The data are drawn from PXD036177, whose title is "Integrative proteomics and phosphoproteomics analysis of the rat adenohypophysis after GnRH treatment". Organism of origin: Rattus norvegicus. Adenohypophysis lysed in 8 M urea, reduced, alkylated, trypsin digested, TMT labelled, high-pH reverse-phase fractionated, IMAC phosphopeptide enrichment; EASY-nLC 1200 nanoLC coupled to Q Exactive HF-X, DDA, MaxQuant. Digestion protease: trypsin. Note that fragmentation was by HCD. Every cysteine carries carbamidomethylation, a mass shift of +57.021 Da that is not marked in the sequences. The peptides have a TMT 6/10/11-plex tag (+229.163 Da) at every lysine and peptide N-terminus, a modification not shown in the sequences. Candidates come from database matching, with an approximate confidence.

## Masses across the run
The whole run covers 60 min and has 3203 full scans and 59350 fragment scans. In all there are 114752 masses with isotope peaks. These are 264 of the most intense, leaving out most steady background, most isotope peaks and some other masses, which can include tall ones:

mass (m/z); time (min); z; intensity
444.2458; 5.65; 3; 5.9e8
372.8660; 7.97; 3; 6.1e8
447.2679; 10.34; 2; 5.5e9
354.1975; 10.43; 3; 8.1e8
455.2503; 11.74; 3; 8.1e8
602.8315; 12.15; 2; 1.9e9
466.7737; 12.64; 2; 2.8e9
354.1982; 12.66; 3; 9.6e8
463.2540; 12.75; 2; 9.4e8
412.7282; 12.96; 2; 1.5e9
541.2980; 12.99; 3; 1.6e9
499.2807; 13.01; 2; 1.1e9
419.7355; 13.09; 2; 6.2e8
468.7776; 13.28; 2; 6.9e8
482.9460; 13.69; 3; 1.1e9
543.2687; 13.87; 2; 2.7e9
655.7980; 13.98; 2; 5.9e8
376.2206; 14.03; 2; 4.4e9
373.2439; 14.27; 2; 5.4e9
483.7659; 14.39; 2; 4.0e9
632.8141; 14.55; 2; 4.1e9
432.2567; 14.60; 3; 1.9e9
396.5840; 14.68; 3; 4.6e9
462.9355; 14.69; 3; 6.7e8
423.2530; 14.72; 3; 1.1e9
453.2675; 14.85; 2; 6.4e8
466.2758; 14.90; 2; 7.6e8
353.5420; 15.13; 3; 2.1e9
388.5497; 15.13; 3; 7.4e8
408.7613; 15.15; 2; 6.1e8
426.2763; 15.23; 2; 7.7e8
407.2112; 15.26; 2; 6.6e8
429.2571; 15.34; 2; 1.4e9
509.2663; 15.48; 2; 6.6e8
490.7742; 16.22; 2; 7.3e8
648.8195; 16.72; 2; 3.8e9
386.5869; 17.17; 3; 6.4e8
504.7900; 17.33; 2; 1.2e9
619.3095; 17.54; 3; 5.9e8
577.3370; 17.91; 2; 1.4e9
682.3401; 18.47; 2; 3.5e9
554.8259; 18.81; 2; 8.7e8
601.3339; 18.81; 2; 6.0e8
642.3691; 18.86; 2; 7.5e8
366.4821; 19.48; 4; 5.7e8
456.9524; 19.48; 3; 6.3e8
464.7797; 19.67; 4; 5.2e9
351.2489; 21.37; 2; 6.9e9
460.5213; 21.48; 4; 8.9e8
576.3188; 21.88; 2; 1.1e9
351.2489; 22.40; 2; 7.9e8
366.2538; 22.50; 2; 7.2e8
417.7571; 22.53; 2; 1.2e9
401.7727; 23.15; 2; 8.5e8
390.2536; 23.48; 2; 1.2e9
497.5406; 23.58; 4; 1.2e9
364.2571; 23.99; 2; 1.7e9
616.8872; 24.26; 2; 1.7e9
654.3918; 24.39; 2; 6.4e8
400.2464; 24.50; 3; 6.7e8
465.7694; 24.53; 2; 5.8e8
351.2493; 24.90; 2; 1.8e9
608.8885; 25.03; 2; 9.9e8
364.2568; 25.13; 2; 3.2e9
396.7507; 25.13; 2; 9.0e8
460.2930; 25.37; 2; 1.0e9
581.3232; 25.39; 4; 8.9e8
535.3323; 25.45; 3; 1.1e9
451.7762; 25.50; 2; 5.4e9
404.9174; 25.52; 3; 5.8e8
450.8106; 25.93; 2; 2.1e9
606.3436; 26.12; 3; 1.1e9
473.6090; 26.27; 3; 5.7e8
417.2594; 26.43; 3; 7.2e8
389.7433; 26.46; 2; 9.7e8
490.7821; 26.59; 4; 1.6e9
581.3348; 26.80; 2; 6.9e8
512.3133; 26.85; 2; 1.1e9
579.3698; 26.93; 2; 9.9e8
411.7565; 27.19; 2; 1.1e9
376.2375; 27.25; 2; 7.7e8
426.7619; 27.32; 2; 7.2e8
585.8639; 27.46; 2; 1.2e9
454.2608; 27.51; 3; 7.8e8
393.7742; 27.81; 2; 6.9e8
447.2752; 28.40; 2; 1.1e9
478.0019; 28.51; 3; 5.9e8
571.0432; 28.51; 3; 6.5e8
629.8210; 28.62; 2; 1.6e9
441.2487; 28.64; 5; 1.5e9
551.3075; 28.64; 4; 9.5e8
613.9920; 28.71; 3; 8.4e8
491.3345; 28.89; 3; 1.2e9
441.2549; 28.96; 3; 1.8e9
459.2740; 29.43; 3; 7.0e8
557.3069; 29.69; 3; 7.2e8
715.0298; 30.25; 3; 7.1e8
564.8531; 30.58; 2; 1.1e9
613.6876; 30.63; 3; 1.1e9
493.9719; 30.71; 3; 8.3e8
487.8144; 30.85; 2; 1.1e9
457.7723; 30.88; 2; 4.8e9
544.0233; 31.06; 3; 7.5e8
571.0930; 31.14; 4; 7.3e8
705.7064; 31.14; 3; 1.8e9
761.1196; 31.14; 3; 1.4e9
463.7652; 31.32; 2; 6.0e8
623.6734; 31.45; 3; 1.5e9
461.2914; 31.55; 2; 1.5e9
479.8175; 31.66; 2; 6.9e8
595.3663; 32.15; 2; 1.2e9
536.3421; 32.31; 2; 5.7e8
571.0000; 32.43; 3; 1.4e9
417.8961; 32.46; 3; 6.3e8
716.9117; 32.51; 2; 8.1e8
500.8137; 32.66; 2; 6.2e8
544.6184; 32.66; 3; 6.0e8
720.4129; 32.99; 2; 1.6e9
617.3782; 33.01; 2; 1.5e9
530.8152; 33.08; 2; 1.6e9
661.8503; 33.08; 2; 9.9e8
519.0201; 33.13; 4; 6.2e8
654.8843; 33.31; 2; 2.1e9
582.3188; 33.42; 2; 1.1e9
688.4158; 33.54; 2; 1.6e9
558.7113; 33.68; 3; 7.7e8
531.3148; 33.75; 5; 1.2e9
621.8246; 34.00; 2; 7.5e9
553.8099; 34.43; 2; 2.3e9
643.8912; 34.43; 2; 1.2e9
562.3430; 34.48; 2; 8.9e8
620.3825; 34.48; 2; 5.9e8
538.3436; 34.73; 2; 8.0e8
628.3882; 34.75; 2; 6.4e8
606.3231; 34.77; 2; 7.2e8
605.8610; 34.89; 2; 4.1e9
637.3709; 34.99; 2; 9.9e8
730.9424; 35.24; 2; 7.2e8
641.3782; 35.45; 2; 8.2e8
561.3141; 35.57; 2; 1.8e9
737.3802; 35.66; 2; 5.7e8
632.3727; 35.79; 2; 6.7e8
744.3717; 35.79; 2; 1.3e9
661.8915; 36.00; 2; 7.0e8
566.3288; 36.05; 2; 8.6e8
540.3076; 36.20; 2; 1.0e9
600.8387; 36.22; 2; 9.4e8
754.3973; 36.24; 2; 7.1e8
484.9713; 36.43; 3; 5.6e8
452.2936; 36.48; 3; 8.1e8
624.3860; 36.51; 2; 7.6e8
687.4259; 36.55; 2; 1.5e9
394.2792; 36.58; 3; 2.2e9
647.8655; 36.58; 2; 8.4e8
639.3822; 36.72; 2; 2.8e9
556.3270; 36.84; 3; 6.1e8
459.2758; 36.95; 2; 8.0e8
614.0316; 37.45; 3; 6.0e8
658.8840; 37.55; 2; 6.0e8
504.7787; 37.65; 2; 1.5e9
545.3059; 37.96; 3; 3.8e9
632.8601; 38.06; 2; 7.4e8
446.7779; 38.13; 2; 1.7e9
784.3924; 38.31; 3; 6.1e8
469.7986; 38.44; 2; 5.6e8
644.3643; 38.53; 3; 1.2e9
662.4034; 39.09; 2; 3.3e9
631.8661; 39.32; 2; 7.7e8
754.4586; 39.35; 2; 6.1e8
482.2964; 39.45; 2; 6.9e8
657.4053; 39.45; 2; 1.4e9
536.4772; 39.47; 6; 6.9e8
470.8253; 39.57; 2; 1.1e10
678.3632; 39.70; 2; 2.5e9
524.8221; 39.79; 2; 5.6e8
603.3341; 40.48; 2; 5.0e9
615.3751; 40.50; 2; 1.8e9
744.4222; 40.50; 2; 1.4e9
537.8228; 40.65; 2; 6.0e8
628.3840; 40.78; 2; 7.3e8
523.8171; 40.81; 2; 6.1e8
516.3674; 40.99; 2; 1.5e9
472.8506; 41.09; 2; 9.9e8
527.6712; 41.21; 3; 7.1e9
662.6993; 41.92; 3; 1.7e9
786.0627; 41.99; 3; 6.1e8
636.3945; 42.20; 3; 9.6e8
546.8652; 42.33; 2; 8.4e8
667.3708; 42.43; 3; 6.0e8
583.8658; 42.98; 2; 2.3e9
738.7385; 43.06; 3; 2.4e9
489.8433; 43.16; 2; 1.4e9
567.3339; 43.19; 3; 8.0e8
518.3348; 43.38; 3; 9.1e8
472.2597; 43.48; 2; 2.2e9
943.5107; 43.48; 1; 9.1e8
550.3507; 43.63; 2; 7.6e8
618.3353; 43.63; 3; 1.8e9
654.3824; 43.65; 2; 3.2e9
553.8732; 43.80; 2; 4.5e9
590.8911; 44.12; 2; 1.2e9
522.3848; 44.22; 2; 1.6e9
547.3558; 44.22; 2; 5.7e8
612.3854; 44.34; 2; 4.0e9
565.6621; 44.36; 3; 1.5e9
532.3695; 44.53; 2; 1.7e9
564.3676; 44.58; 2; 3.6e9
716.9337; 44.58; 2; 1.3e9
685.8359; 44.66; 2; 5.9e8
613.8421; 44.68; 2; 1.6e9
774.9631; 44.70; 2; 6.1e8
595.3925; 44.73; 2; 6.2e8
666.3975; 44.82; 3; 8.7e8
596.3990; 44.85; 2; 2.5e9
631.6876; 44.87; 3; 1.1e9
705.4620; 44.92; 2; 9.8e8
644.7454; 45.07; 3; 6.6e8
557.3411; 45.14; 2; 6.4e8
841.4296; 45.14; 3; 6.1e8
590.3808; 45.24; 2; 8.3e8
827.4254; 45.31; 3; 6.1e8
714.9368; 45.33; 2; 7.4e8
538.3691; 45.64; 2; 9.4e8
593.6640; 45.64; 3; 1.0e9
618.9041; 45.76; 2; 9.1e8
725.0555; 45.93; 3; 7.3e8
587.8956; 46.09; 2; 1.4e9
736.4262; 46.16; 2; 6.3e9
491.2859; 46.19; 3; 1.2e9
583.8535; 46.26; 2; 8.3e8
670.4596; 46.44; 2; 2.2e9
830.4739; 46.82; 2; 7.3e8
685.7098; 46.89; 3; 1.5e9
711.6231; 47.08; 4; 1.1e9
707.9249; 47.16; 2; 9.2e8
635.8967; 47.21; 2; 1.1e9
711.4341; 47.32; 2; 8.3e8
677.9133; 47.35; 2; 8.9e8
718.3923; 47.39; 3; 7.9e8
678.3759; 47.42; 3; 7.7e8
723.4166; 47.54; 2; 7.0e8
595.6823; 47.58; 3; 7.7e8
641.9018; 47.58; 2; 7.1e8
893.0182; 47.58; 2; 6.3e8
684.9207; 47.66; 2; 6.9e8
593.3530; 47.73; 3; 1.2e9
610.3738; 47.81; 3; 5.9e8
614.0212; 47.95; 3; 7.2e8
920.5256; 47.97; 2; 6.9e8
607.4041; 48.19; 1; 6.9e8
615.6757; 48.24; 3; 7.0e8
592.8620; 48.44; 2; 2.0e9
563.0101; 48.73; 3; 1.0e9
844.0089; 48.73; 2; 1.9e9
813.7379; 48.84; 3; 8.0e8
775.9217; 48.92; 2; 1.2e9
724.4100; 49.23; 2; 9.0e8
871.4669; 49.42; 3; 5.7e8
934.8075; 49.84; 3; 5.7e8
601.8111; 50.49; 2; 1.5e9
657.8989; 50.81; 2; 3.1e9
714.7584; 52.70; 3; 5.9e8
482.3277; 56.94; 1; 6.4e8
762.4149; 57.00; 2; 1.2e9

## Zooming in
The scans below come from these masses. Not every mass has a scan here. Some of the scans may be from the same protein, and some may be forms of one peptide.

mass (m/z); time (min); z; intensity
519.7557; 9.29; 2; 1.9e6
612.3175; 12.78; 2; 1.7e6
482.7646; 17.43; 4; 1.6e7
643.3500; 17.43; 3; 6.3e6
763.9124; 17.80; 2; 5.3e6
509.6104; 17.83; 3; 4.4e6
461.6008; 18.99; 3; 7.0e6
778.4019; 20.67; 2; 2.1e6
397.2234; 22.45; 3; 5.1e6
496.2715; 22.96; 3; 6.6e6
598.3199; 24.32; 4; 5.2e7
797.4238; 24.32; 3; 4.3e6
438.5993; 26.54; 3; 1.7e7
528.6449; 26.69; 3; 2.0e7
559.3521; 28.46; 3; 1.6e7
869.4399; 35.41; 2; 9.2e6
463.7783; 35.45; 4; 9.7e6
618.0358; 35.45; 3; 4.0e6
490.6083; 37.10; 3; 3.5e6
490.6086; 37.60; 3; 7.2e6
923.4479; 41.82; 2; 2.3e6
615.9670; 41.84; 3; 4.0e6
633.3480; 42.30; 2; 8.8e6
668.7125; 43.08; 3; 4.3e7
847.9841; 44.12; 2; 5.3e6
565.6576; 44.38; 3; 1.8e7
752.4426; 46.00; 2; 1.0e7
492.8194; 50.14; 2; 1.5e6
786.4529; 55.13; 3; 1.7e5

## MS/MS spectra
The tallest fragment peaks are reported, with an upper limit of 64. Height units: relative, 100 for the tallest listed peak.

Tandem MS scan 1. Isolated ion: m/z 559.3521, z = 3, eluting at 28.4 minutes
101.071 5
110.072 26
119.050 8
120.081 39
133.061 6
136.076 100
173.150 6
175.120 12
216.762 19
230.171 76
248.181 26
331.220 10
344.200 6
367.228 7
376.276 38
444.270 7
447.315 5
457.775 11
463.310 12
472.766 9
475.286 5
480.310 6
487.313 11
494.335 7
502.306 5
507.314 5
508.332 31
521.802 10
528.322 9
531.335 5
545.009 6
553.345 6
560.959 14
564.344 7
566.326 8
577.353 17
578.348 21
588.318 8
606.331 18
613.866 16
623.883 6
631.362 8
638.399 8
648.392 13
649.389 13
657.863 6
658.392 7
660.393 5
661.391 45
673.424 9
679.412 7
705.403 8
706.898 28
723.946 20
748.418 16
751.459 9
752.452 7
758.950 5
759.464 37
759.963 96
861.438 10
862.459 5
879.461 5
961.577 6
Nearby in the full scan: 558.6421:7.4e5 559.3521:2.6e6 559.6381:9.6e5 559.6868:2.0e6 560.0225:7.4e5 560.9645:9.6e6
Best match: TVEVKPGMK
Assignment confidence: very high
Source protein: Histone lysine acetyltransferase CREBBP (Crebbp, Q6JHU9)
Assignments: 230.171 is intact tag; 331.220 is b1+; 376.276 is y1+; 507.314 is y2+; 508.332 is b5++; 531.335 is a3+; 553.345 is parent-H2O+++; 564.344 is y3+; 623.883 is y7++; 658.392 is b4+; 661.391 is y4+; 673.424 is y8++

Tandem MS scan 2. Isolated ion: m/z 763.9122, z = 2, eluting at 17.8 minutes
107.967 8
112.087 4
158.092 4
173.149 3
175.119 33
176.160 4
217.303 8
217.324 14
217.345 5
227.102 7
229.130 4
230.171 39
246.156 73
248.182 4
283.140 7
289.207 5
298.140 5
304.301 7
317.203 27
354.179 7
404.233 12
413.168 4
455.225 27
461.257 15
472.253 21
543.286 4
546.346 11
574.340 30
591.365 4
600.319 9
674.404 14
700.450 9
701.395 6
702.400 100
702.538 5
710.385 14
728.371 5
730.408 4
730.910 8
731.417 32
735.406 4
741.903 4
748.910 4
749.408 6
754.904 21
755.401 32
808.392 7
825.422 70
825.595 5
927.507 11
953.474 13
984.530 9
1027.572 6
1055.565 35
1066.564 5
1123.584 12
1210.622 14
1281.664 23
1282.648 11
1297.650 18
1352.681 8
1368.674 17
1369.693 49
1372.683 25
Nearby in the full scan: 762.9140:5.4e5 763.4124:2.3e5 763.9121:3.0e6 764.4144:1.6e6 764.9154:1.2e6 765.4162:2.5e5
Best match: SSGLQPQGAPEAR
Assignment confidence: very high
Source protein: Kinesin family member 13B (Kif13b, A0ABK0LK29)
Assignments: 112.087 is imm. R-NH3; 158.092 is y1-NH3+; 175.119 is y1+; 227.102 is int(PE); 229.130 is y2-NH3+; 230.171 is intact tag; 246.156 is y2+; 283.140 is int(PQG); 289.207 is a1+; 298.140 is int(APE); 317.203 is b1+; 354.179 is int(QPQ); 404.233 is b2+; 455.225 is y4-NH3+; 461.257 is b3+; 472.253 is y4+; 543.286 is y5+; 546.346 is a4+; 574.340 is b4+; 600.319 is y6+; 674.404 is a5+; 702.400 is b5+; 728.371 is y7+; 754.904 is parent-H2O++; 755.401 is parent-NH3++; 808.392 is y8-NH3+; 825.422 is y8+; 927.507 is b7+; 953.474 is y9+; 984.530 is b8+; 1027.572 is a9+; 1055.565 is b9+; 1066.564 is y10+; 1123.584 is y11+; 1210.622 is y12+; 1281.664 is b11+; 1352.681 is b12+

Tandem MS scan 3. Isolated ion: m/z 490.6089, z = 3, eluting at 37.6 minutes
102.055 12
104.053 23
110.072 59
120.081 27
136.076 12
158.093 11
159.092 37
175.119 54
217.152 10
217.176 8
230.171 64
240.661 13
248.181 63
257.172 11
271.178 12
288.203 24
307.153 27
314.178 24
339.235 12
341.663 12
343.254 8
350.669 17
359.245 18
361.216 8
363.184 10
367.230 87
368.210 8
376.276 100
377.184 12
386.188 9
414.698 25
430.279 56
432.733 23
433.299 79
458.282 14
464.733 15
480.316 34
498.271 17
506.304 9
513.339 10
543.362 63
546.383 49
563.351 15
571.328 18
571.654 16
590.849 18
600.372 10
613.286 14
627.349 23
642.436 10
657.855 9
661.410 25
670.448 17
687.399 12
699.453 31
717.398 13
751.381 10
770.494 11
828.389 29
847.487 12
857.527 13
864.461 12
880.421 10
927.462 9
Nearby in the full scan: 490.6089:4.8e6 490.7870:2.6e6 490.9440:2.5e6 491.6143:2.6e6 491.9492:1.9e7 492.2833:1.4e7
Best match: HMN[+0.9840]SAGVLAALR
Assignment confidence: very high
Source protein: 3'(2'),5'-bisphosphate nucleotidase 1 (Bpnt1, Q9Z1N4)
Assignments: 104.053 is imm. M; 110.072 is imm. H; 158.093 is y1-NH3+; 175.119 is y1+; 230.171 is intact tag; 271.178 is y2-NH3+; 288.203 is y2+; 307.153 is b3++; 339.235 is a1+; 341.663 is b4-H2O++; 350.669 is b4++; 359.245 is y3+; 367.230 is b1+; 377.184 is b5-H2O++; 386.188 is b5++; 414.698 is b6++; 430.279 is y4+; 498.271 is b2+; 543.362 is y5+; 642.436 is y6+; 699.453 is y7+; 770.494 is y8+; 828.389 is b6+; 857.527 is y9+; 927.462 is b7+

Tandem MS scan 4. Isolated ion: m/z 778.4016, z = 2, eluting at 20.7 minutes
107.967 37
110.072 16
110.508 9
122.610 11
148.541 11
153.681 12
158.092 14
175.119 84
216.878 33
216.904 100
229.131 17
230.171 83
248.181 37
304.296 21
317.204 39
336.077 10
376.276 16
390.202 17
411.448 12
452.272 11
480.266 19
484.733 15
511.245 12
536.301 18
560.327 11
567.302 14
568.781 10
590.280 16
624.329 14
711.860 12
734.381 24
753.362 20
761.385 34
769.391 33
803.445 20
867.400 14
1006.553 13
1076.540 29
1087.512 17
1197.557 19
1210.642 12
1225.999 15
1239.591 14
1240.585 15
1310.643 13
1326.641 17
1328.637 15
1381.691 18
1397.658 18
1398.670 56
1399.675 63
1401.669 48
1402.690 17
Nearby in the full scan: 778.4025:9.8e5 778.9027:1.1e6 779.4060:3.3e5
Best match: SYSGENTASAIAR
Assignment confidence: very high
Source protein: Focadhesin (Focad, F1LU27)
Assignments: 158.092 is y1-NH3+; 175.119 is y1+; 229.131 is y2-NH3+; 230.171 is intact tag; 317.204 is b1+; 452.272 is a2+; 480.266 is b2+; 567.302 is b3+; 624.329 is b4+; 753.362 is b5+; 769.391 is parent-H2O++; 803.445 is y8+; 867.400 is b6+; 1076.540 is y11+; 1197.557 is b10+; 1239.591 is y12+; 1240.585 is y12+ M+1; 1310.643 is b11+; 1381.691 is b12+

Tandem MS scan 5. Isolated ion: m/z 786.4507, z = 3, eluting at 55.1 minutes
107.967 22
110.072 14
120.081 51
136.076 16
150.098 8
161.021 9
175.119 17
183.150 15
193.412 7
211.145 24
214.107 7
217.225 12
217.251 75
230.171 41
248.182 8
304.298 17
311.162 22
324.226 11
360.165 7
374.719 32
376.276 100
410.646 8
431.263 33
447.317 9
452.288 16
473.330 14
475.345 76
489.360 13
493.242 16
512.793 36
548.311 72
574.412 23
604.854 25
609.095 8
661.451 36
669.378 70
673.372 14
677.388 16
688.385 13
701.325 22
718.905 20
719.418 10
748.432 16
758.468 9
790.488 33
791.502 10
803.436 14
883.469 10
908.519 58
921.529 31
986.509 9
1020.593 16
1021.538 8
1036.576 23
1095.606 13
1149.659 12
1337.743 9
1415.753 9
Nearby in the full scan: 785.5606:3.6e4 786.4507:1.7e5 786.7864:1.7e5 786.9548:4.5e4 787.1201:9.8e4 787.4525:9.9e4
Best match: NPHVALYALEVMESVVK
Assignment confidence: very high
Source protein: Hepatocyte growth factor-regulated tyrosine kinase substrate (Hgs, Q9JJ50)
Assignments: 110.072 is imm. H; 136.076 is imm. Y; 230.171 is intact tag; 374.719 is b5++; 376.276 is y1+; 431.263 is b6++; 475.345 is y2+; 512.793 is b7++; 548.311 is b8++; 574.412 is y3+; 604.854 is b9++; 661.451 is y4+; 669.378 is b10++; 677.388 is b4+; 718.905 is b11++; 748.432 is b5+; 790.488 is y5+; 883.469 is b14-H2O++; 921.529 is y6+; 1020.593 is y7+; 1095.606 is b8+; 1337.743 is b10+

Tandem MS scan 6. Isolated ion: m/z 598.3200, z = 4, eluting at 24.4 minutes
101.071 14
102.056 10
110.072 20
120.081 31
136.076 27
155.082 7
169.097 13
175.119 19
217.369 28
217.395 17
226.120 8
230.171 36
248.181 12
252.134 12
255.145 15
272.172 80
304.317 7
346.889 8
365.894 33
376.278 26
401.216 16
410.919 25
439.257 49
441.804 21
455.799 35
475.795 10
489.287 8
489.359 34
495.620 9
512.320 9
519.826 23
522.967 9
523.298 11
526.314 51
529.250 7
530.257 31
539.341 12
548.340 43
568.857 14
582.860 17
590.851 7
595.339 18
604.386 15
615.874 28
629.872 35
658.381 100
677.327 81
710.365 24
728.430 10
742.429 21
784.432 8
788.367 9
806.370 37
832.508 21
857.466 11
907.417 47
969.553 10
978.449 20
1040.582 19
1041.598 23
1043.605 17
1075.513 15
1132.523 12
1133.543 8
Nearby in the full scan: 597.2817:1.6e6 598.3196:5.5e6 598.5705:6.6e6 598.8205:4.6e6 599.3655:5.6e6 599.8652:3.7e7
Best match: KVSHQGYGPATEFEEPR
Assignment confidence: very high
Source protein: Alpha-2-macroglobulin receptor-associated protein (Lrpap1, Q99068)
Assignments: 101.071 is imm. Q; 102.056 is imm. E; 110.072 is imm. H; 120.081 is imm. F; 136.076 is imm. Y; 155.082 is int(GP); 169.097 is int(PA); 175.119 is y1+; 226.120 is int(GPA); 230.171 is intact tag; 255.145 is y2-NH3+; 272.172 is y2+; 346.889 is b5+++; 365.894 is b6+++; 401.216 is y3+; 439.257 is b8+++; 455.799 is b4++; 519.826 is b5++; 529.250 is y9-H2O++; 530.257 is y4+; 539.341 is b6-H2O++; 548.340 is b6++; 629.872 is b7++; 658.381 is b8++; 677.327 is y5+; 742.429 is b10++; 784.432 is b11-NH3++; 788.367 is y6-H2O+; 806.370 is y6+; 857.466 is b12++; 907.417 is y7+; 978.449 is y8+; 1075.513 is y9+; 1132.523 is y10+

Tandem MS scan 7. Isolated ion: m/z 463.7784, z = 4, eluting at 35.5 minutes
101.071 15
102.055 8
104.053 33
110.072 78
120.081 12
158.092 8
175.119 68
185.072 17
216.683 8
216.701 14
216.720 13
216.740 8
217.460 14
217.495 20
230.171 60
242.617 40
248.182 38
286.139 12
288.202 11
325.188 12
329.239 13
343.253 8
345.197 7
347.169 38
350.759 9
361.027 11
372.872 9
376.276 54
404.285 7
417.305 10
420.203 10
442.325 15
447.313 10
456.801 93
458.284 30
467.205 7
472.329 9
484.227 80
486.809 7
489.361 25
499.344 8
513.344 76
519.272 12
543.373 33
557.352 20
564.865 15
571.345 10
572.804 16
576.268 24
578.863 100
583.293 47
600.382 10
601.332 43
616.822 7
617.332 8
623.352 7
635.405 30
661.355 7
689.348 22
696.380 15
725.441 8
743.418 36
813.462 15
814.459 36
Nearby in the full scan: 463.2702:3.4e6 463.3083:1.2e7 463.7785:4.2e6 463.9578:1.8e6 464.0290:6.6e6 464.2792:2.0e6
Best match: LKPDIMIVHGDR
Assignment confidence: very high
Source protein: Bifunctional UDP-N-acetylglucosamine 2-epimerase/N-acetylmannosamine kinase (Gne, O35826)
Assignments: 104.053 is imm. M; 110.072 is imm. H; 158.092 is y1-NH3+; 175.119 is y1+; 230.171 is intact tag; 242.617 is y4++; 343.253 is b1+; 347.169 is y3+; 350.759 is b2++; 456.801 is b4++; 467.205 is y4-NH3+; 484.227 is y4+; 513.344 is b5++; 578.863 is b6++; 583.293 is y5+; 635.405 is b7++; 696.380 is y6+

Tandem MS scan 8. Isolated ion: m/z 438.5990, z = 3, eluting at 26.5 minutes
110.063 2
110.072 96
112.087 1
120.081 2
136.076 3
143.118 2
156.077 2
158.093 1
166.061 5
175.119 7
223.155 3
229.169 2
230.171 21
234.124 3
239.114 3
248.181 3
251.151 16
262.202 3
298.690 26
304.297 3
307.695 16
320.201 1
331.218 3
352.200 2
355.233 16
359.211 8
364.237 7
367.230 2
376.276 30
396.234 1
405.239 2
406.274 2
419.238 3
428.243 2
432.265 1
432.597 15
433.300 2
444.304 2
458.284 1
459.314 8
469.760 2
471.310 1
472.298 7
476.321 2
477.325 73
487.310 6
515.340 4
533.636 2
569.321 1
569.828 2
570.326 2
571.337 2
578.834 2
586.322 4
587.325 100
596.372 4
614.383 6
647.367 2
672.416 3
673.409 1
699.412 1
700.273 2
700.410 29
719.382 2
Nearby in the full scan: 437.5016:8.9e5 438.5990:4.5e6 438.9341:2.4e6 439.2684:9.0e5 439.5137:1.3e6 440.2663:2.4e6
Best match: EIDLHTK
Assignment confidence: very high
Source protein: Kinesin family member 13B (Kif13b, A0ABK0LK29)
Assignments: 110.072 is imm. H; 223.155 is int(LH-CO); 230.171 is intact tag; 239.114 is int(HT); 251.151 is int(LH); 298.690 is y3-H2O++; 307.695 is y3++; 331.218 is a1+; 352.200 is int(LHT); 355.233 is y4-H2O++; 359.211 is b1+; 364.237 is y4++; 376.276 is y1+; 419.238 is b5++; 432.597 is parent-H2O+++; 444.304 is a2+; 459.314 is y2-H2O+; 469.760 is b6++; 472.298 is b2+; 477.325 is y2+; 587.325 is b3+; 596.372 is y3-H2O+; 614.383 is y3+; 672.416 is a4+; 700.410 is b4+

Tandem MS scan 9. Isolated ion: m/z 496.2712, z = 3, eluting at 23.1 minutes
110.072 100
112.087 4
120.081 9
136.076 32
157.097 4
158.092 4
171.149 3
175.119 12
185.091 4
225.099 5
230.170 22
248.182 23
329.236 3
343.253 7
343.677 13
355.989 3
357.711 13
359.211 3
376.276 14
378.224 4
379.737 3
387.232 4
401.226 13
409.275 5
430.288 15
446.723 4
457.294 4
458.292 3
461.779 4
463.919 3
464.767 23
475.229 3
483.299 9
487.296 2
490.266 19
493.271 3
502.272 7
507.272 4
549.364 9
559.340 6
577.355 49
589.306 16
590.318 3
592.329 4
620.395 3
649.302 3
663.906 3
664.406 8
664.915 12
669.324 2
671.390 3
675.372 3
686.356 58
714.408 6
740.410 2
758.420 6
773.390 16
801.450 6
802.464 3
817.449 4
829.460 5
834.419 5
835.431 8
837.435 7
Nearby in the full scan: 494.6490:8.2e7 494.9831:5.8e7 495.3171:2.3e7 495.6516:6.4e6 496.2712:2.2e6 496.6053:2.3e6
Best match: LSFHSPSAQQR
Assignment confidence: very high
Source protein: Kinesin family member 13B (Kif13b, A0ABK0LK29)
Assignments: 110.072 is imm. H; 112.087 is imm. R-NH3; 120.081 is imm. F; 157.097 is int(SP-CO); 158.092 is y1-NH3+; 175.119 is y1+; 185.091 is int(SP); 225.099 is int(HS); 230.170 is intact tag; 343.253 is b1+; 343.677 is y6++; 357.711 is b4++; 401.226 is b5++; 430.288 is b2+; 446.723 is y8-H2O++; 490.266 is parent-H2O+++; 493.271 is b7++; 502.272 is y4+; 549.364 is a3+; 559.340 is b3-H2O+; 577.355 is b3+; 589.306 is y5+; 669.324 is y6-NH3+; 686.356 is y6+; 714.408 is b4+; 773.390 is y7+; 801.450 is b5+

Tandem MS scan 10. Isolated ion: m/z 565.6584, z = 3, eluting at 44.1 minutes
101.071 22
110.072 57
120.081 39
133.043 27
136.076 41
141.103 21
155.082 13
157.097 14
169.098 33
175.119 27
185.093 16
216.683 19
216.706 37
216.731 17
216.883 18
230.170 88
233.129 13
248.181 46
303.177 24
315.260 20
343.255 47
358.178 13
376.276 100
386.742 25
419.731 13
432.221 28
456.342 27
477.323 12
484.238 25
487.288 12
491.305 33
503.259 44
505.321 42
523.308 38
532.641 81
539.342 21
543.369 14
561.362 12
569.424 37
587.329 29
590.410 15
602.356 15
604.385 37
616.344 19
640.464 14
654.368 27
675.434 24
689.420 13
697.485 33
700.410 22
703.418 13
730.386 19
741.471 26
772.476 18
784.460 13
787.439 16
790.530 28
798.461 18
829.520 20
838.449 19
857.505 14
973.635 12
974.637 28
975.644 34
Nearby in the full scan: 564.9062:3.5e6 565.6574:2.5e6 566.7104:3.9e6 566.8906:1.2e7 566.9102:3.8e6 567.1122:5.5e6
Best match: ILLAGCPSYDK
Assignment confidence: very high
Source protein: Bifunctional UDP-N-acetylglucosamine 2-epimerase/N-acetylmannosamine kinase (Gne, O35826)
Assignments: 133.043 is imm. C(cam); 136.076 is imm. Y; 230.170 is intact tag; 315.260 is a1+; 343.255 is b1+; 376.276 is y1+; 419.731 is y5++; 456.342 is b2+; 491.305 is y2+; 569.424 is b3+; 640.464 is b4+; 654.368 is y3+; 697.485 is b5+; 829.520 is a6+; 838.449 is y5+; 857.505 is b6+

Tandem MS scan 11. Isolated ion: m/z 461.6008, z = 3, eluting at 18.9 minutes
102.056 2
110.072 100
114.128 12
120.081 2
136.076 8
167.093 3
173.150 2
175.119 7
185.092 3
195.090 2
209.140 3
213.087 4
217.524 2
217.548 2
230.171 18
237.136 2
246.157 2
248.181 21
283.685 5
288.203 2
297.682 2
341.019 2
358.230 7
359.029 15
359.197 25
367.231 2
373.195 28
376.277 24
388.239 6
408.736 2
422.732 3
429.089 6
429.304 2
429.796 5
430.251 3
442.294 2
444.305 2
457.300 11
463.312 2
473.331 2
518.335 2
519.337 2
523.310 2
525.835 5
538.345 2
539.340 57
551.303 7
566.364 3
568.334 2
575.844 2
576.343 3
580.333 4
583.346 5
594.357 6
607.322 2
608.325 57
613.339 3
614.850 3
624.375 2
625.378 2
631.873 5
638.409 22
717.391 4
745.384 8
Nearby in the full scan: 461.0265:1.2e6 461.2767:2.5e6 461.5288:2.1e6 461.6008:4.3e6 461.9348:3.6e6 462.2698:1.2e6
Best match: GTYGHVYK
Assignment confidence: very high
Source protein: cyclin-dependent kinase (Cdk19, D3ZDM6)
Assignments: 110.072 is imm. H; 136.076 is imm. Y; 209.140 is int(HV-CO); 230.171 is intact tag; 237.136 is int(HV); 373.195 is b5++; 376.277 is y1+; 388.239 is b2+; 422.732 is b6++; 523.310 is a3+; 539.340 is y2+; 551.303 is b3+; 580.333 is a4+; 608.325 is b4+; 638.409 is y3+; 717.391 is a5+; 745.384 is b5+

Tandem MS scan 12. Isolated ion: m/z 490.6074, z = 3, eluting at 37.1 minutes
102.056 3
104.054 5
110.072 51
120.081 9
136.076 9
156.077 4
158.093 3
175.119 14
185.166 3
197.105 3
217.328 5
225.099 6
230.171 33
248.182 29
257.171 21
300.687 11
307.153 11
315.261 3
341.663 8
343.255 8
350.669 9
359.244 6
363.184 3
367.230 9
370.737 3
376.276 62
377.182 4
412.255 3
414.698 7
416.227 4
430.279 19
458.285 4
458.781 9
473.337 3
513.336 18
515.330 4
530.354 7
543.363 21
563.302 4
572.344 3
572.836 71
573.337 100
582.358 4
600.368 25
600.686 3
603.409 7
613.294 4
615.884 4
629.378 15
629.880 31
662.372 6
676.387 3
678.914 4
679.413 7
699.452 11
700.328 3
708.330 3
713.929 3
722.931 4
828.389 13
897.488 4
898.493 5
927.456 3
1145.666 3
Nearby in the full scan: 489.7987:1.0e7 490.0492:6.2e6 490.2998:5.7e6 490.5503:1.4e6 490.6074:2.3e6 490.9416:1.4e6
Same precursor as scan 3. Shared peaks include scan 3's b6+, b6++, b7+, y1+, y3+, y4+, y5+ and y7+.
Best match: HMN[+0.9840]SAGVLAALR
Assignment confidence: high
Source protein: 3'(2'),5'-bisphosphate nucleotidase 1 (Bpnt1, Q9Z1N4)
Assignments: 104.054 is imm. M; 110.072 is imm. H; 158.093 is y1-NH3+; 175.119 is y1+; 230.171 is intact tag; 307.153 is b3++; 341.663 is b4-H2O++; 350.669 is b4++; 359.244 is y3+; 367.230 is b1+; 377.182 is b5-H2O++; 414.698 is b6++; 430.279 is y4+; 543.363 is y5+; 613.294 is b3+; 699.452 is y7+; 700.328 is b4+; 828.389 is b6+; 927.456 is b7+

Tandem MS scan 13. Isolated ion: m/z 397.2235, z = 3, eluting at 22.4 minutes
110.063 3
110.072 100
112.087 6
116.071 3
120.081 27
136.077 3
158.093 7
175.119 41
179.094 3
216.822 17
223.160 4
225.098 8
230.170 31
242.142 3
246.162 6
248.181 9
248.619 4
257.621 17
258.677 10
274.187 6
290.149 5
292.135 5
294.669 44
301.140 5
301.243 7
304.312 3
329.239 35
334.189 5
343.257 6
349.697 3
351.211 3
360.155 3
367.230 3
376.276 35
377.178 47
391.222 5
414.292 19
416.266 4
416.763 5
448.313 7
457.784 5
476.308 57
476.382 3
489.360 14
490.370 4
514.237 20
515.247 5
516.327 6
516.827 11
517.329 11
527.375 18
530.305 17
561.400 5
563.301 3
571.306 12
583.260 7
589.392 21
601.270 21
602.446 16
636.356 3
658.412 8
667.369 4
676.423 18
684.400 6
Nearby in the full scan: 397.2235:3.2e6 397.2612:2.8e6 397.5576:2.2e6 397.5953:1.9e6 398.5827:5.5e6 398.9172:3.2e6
Best match: VFLSHSDR
Assignment confidence: very high
Source protein: cyclin-dependent kinase (Cdk19, D3ZDM6)
Assignments: 110.072 is imm. H; 112.087 is imm. R-NH3; 120.081 is imm. F; 158.093 is y1-NH3+; 175.119 is y1+; 225.098 is int(SH); 230.170 is intact tag; 248.619 is y4-H2O++; 257.621 is y4++; 290.149 is y2+; 292.135 is y5-H2O++; 301.140 is y5++; 301.243 is a1+; 329.239 is b1+; 360.155 is y3-NH3+; 377.178 is y3+; 391.222 is parent-H2O+++; 448.313 is a2+; 476.308 is b2+; 514.237 is y4+; 561.400 is a3+; 583.260 is y5-H2O+; 589.392 is b3+; 601.270 is y5+; 658.412 is b4-H2O+; 676.423 is b4+

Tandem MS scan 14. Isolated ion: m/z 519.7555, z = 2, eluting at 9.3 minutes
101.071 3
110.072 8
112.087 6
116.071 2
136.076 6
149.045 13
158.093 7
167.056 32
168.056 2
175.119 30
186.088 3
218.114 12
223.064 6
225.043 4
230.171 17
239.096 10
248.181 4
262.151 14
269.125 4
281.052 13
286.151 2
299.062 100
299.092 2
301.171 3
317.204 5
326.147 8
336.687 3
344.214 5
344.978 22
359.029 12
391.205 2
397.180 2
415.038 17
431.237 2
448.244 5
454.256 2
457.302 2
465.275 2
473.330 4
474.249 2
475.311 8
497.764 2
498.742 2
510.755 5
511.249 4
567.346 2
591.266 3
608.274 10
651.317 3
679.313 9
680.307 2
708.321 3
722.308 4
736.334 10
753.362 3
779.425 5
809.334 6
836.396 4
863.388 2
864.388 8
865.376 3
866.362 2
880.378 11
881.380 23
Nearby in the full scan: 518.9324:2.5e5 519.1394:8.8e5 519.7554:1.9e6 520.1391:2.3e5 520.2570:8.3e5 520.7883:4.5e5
Best match: SMCAGQR
Assignment confidence: very high
Source protein: Mitotic spindle organizing protein 2B (Mzt2b, A0ABK0M5Y9)
Assignments: 101.071 is imm. Q; 112.087 is imm. R-NH3; 158.093 is y1-NH3+; 175.119 is y1+; 230.171 is intact tag; 286.151 is y2-NH3+; 317.204 is b1+; 431.237 is y4+; 448.244 is b2+; 510.755 is parent-H2O++; 591.266 is y5+; 608.274 is b3+; 651.317 is a4+; 679.313 is b4+; 722.308 is y6+; 736.334 is b5+; 836.396 is a6+; 864.388 is b6+

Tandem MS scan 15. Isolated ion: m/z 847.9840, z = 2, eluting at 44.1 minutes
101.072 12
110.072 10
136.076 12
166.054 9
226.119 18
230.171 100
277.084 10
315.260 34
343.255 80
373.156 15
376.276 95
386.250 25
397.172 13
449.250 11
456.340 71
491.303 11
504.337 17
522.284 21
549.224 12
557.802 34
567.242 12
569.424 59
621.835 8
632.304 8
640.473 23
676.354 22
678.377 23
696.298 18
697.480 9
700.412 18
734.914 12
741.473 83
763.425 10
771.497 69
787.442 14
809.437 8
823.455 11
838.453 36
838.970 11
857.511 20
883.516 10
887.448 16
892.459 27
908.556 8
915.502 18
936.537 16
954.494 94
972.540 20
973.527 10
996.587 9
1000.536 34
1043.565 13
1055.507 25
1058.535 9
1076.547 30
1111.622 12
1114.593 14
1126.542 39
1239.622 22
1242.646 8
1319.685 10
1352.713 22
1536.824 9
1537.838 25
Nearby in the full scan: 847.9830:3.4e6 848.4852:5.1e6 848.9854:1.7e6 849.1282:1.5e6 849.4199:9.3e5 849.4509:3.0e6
Same neutral mass as scan 10, in a different charge state and at about the same time. The peaks in common include scan 10's b1+, b2+, b3+, b5+, b6+, y1+, y2+ and y5+.
Best match: ILLAGCPSYDK
Assignment confidence: very high
Source protein: Bifunctional UDP-N-acetylglucosamine 2-epimerase/N-acetylmannosamine kinase (Gne, O35826)
Assignments: 136.076 is imm. Y; 230.171 is intact tag; 315.260 is a1+; 343.255 is b1+; 376.276 is y1+; 456.340 is b2+; 491.303 is y2+; 569.424 is b3+; 697.480 is b5+; 838.453 is y5+; 838.970 is parent-H2O++; 857.511 is b6+; 1055.507 is y7+; 1126.542 is y8+; 1239.622 is y9+; 1319.685 is b10+; 1352.713 is y10+

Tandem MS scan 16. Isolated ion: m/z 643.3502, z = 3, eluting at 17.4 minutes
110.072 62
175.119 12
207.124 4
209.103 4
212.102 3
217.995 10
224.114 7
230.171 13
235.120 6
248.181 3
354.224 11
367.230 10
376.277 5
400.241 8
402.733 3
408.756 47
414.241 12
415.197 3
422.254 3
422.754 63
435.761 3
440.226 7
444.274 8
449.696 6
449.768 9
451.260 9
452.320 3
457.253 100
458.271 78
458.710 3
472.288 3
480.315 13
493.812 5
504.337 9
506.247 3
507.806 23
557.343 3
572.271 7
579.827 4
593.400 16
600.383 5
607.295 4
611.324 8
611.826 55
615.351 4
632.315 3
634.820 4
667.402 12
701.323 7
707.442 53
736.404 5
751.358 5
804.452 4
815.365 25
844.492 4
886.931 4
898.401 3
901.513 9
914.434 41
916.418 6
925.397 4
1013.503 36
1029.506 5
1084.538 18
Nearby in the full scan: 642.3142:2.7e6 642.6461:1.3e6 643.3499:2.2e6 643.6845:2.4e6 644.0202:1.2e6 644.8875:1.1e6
Best match: HIINHAVVNEDPNAR
Assignment confidence: very high
Source protein: Kinesin family member 13B (Kif13b, A0ABK0LK29)
Assignments: 110.072 is imm. H; 175.119 is y1+; 209.103 is int(HA); 212.102 is int(PN); 230.171 is intact tag; 354.224 is b4++; 367.230 is b1+; 414.241 is b5-NH3++; 422.754 is b5++; 440.226 is y4-NH3+; 452.320 is a2+; 457.253 is y4+; 458.271 is b6++; 480.315 is b2+; 507.806 is b7++; 557.343 is b8++; 593.400 is b3+; 701.323 is y6+; 707.442 is b4+; 736.404 is b11++; 815.365 is y7+; 844.492 is b5+; 914.434 is y8+; 1013.503 is y9+; 1084.538 is y10+
Another precursor seems to contribute: NTHCSSLPHYQK (3+), giving 376.277 is y1+; 504.337 is y2+; 667.402 is y3+; 901.513 is y5+; 916.418 is b6+; 1029.506 is b7+

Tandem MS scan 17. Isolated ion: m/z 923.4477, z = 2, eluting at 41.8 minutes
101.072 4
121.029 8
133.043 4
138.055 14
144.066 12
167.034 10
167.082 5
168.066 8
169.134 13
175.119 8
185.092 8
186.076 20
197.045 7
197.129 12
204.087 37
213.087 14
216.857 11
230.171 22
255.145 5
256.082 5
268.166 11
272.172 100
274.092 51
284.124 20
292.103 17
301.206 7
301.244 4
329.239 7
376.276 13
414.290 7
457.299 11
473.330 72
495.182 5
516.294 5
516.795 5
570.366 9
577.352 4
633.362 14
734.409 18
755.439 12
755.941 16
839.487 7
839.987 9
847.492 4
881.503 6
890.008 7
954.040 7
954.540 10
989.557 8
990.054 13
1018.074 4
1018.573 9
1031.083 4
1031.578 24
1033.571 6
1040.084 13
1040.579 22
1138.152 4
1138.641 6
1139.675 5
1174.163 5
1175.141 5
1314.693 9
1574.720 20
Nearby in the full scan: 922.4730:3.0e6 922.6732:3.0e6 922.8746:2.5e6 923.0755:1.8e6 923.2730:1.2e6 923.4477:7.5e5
Best match: AIYSFCSQICDPR
Assignment confidence: high
Source protein: Pre-mRNA-splicing factor SYF1 (Xab2, Q99PK0)
Assignments: 101.072 is imm. Q; 133.043 is imm. C(cam); 175.119 is y1+; 230.171 is intact tag; 255.145 is y2-NH3+; 272.172 is y2+; 301.206 is b1+; 414.290 is b2+; 577.352 is b3+; 1574.720 is b11+

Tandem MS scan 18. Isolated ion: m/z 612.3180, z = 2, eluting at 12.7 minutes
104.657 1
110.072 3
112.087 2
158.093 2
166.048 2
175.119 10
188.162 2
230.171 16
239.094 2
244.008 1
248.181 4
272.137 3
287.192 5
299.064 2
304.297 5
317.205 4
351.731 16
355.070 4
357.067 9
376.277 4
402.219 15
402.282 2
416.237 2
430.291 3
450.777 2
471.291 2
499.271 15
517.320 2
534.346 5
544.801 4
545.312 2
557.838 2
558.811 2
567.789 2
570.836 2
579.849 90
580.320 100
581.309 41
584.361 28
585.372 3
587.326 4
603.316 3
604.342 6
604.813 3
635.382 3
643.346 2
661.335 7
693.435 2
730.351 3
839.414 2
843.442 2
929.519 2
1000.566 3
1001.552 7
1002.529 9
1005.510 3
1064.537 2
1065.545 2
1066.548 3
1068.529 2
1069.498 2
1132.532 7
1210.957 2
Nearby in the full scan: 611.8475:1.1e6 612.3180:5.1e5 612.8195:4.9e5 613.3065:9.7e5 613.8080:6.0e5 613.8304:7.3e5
Best match: SISSPSM[+15.9949]NR
Assignment confidence: high
Source protein: Kinesin family member 13B (Kif13b, A0ABK0LK29)
Assignments: 112.087 is imm. R-NH3; 158.093 is y1-NH3+; 175.119 is y1+; 230.171 is intact tag; 272.137 is y2-NH3+; 317.205 is b1+; 430.291 is b2+; 517.320 is b3+; 580.320 is parent-CH4SO++; 603.316 is parent-H2O++; 604.342 is b4+; 730.351 is y7-CH4SO+

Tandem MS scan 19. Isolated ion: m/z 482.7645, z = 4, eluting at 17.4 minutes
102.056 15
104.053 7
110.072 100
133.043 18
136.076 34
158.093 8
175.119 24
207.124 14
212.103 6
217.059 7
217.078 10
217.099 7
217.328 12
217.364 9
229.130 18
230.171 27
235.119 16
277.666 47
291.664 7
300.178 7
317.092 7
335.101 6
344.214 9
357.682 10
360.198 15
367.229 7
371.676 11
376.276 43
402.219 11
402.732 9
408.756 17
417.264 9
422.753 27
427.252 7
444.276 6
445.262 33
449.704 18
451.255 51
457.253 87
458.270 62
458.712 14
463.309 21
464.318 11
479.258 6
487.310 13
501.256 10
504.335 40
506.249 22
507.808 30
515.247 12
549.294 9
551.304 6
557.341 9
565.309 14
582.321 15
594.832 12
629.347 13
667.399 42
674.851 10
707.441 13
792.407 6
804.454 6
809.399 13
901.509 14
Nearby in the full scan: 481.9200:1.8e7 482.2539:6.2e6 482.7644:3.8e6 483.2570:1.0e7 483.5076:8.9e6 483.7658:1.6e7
Same neutral mass as scan 16, at another charge and at about the same time. Shared peaks include scan 16's b1+, b4+, b5++, b6++, b7++, b8++, y1+ and y4+.
Best match: HIINHAVVNEDPNAR
Assignment confidence: very high
Source protein: Kinesin family member 13B (Kif13b, A0ABK0LK29)
Assignments: 102.056 is imm. E; 110.072 is imm. H; 158.093 is y1-NH3+; 175.119 is y1+; 229.130 is y4++; 230.171 is intact tag; 360.198 is y3+; 367.229 is b1+; 422.753 is b5++; 457.253 is y4+; 458.270 is b6++; 507.808 is b7++; 557.341 is b8++; 707.441 is b4+
Another precursor seems to contribute: NTHCSSLPHYQK (4+), giving 376.276 is y1+; 445.262 is b2+; 504.335 is y2+; 582.321 is b3+; 667.399 is y3+; 804.454 is y4+; 901.509 is y5+

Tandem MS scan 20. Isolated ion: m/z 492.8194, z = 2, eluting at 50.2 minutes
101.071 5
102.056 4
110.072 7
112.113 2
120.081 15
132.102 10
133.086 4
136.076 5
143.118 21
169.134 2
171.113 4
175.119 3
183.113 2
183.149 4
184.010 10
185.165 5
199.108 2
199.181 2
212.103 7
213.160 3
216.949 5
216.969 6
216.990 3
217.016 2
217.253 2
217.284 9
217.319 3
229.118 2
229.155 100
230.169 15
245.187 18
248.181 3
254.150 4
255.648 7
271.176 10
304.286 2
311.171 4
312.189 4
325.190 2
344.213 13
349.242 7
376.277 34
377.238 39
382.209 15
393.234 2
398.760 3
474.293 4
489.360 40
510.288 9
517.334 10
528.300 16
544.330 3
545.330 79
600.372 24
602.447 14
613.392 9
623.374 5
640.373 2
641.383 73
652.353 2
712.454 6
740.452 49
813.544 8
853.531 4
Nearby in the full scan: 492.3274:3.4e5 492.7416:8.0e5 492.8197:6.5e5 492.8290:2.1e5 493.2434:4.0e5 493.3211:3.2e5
Best match: NPSLVIL
Assignment confidence: high
Lower-ranked matches: NPSLVLL, very low
The sequence fits with Ile and with Leu.
Source protein: Bifunctional UDP-N-acetylglucosamine 2-epimerase/N-acetylmannosamine kinase (Gne, O35826)
Assignments (first sequence): 132.102 is y1+; 230.169 is intact tag; 245.187 is y2+; 344.213 is b1+; 510.288 is b3-H2O+; 528.300 is b3+; 613.392 is a4+; 623.374 is b4-H2O+; 641.383 is b4+; 712.454 is a5+; 740.452 is b5+; 853.531 is b6+

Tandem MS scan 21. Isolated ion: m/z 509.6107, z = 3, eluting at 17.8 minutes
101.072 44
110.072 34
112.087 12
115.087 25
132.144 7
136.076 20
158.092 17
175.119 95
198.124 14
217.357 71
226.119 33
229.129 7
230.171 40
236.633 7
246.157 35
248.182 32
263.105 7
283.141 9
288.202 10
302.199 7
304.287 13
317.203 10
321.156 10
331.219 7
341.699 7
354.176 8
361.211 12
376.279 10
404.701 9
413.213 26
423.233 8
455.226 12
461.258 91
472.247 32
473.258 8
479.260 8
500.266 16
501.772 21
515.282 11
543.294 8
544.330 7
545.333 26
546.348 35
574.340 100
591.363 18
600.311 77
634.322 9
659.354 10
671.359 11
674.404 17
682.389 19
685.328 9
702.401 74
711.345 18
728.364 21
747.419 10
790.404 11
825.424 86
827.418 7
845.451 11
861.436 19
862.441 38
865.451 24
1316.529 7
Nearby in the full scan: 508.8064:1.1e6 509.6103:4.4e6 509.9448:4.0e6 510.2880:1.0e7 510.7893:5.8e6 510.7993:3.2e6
The same neutral mass as scan 2, in a different charge state and at about the same time. Shared peaks include that scan's b5+, y1+, y2+, y4+, y5+, y6+, y7+ and y8+.
Best match: SSGLQPQGAPEAR
Assignment confidence: very high
Source protein: Kinesin family member 13B (Kif13b, A0ABK0LK29)
Assignments: 101.072 is imm. Q; 112.087 is imm. R-NH3; 158.092 is y1-NH3+; 175.119 is y1+; 198.124 is int(QP-CO); 226.119 is int(QP); 229.129 is y2-NH3+; 230.171 is intact tag; 236.633 is y4++; 246.157 is y2+; 283.141 is int(PQG); 317.203 is b1+; 354.176 is int(QPQ); 404.701 is y8-NH3++; 413.213 is y8++; 455.226 is y4-NH3+; 461.258 is b3+; 472.247 is y4+; 543.294 is y5+; 546.348 is a4+; 574.340 is b4+; 600.311 is y6+; 674.404 is a5+; 702.401 is b5+; 711.345 is y7-NH3+; 728.364 is y7+; 825.424 is y8+

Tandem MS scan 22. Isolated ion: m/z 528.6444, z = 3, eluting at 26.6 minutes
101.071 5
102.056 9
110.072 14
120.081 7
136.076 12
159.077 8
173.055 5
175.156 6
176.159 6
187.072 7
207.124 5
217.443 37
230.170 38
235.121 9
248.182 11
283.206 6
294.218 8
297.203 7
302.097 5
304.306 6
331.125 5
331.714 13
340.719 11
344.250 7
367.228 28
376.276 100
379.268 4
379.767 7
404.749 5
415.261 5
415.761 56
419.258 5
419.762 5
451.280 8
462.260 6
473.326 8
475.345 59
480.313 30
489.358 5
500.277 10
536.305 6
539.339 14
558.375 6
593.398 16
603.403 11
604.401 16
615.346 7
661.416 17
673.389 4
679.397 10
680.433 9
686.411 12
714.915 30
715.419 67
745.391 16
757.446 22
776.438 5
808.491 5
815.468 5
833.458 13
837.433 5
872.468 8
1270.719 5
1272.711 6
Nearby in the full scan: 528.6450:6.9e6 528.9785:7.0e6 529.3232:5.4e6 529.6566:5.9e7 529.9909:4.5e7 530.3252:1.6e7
Best match: HLLSAGDGEVK
Assignment confidence: very high
Source protein: THO complex subunit 6 homolog (Thoc6, Q6AY87)
Assignments: 102.056 is imm. E; 110.072 is imm. H; 230.170 is intact tag; 297.203 is b3++; 302.097 is int(DGE); 331.125 is int(SAGD); 331.714 is b4-H2O++; 340.719 is b4++; 367.228 is b1+; 376.276 is y1+; 404.749 is b6++; 462.260 is b7++; 475.345 is y2+; 480.313 is b2+; 593.398 is b3+; 661.416 is y4+; 680.433 is b4+; 776.438 is y5+; 808.491 is b6+; 833.458 is y6+

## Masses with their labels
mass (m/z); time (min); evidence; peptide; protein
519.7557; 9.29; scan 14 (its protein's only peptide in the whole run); SMCAGQR; Mzt2b (rests on one peptide)
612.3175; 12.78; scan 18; SISSPSM[+15.9949]NR; Kif13b
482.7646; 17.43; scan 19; HIINHAVVNEDPNAR; Kif13b
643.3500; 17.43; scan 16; HIINHAVVNEDPNAR; Kif13b
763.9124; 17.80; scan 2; SSGLQPQGAPEAR; Kif13b
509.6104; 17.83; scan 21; SSGLQPQGAPEAR; Kif13b
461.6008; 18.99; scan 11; GTYGHVYK; Cdk19
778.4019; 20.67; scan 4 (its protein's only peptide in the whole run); SYSGENTASAIAR; Focad (rests on one peptide)
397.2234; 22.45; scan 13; VFLSHSDR; Cdk19
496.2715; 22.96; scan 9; LSFHSPSAQQR; Kif13b
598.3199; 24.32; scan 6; KVSHQGYGPATEFEEPR; Lrpap1
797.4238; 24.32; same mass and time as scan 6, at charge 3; KVSHQGYGPATEFEEPR; Lrpap1
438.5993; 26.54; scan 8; EIDLHTK; Kif13b
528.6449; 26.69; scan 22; HLLSAGDGEVK; Thoc6
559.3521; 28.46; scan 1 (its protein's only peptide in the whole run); TVEVKPGMK; Crebbp (rests on one peptide)
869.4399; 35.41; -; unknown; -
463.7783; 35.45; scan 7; LKPDIMIVHGDR; Gne
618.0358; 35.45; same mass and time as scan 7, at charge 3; LKPDIMIVHGDR; Gne
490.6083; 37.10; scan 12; HMN[+0.9840]SAGVLAALR; Bpnt1
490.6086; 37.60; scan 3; HMN[+0.9840]SAGVLAALR; Bpnt1
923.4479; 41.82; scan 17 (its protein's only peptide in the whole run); AIYSFCSQICDPR; Xab2 (rests on one peptide)
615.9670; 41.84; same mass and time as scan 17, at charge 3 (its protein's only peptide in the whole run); AIYSFCSQICDPR; Xab2 (rests on one peptide)
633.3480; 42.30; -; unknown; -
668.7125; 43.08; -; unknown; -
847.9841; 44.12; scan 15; ILLAGCPSYDK; Gne
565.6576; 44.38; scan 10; ILLAGCPSYDK; Gne
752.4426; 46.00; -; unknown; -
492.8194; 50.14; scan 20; NPSLVIL; Gne
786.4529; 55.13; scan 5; NPHVALYALEVMESVVK; Hgs

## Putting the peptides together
- Scans 2, 8, 9, 16, 18, 19 and 21: 5 peptides of Kinesin family member 13B (Kif13b, A0ABK0LK29). These scans cover residues 93-99, 426-440, 731-741, 1452-1460 and 1868-1880 of its 1917 residues.
- Scans 7, 10, 15 and 20: 3 peptides of Bifunctional UDP-N-acetylglucosamine 2-epimerase/N-acetylmannosamine kinase (Gne, O35826). These scans cover residues 102-113, 178-188 and 661-667 of its 722 residues.
- Scans 11 and 13: 2 peptides of cyclin-dependent kinase (Cdk19, D3ZDM6). These scans cover residues 30-37 and 84-91 of its 501 residues.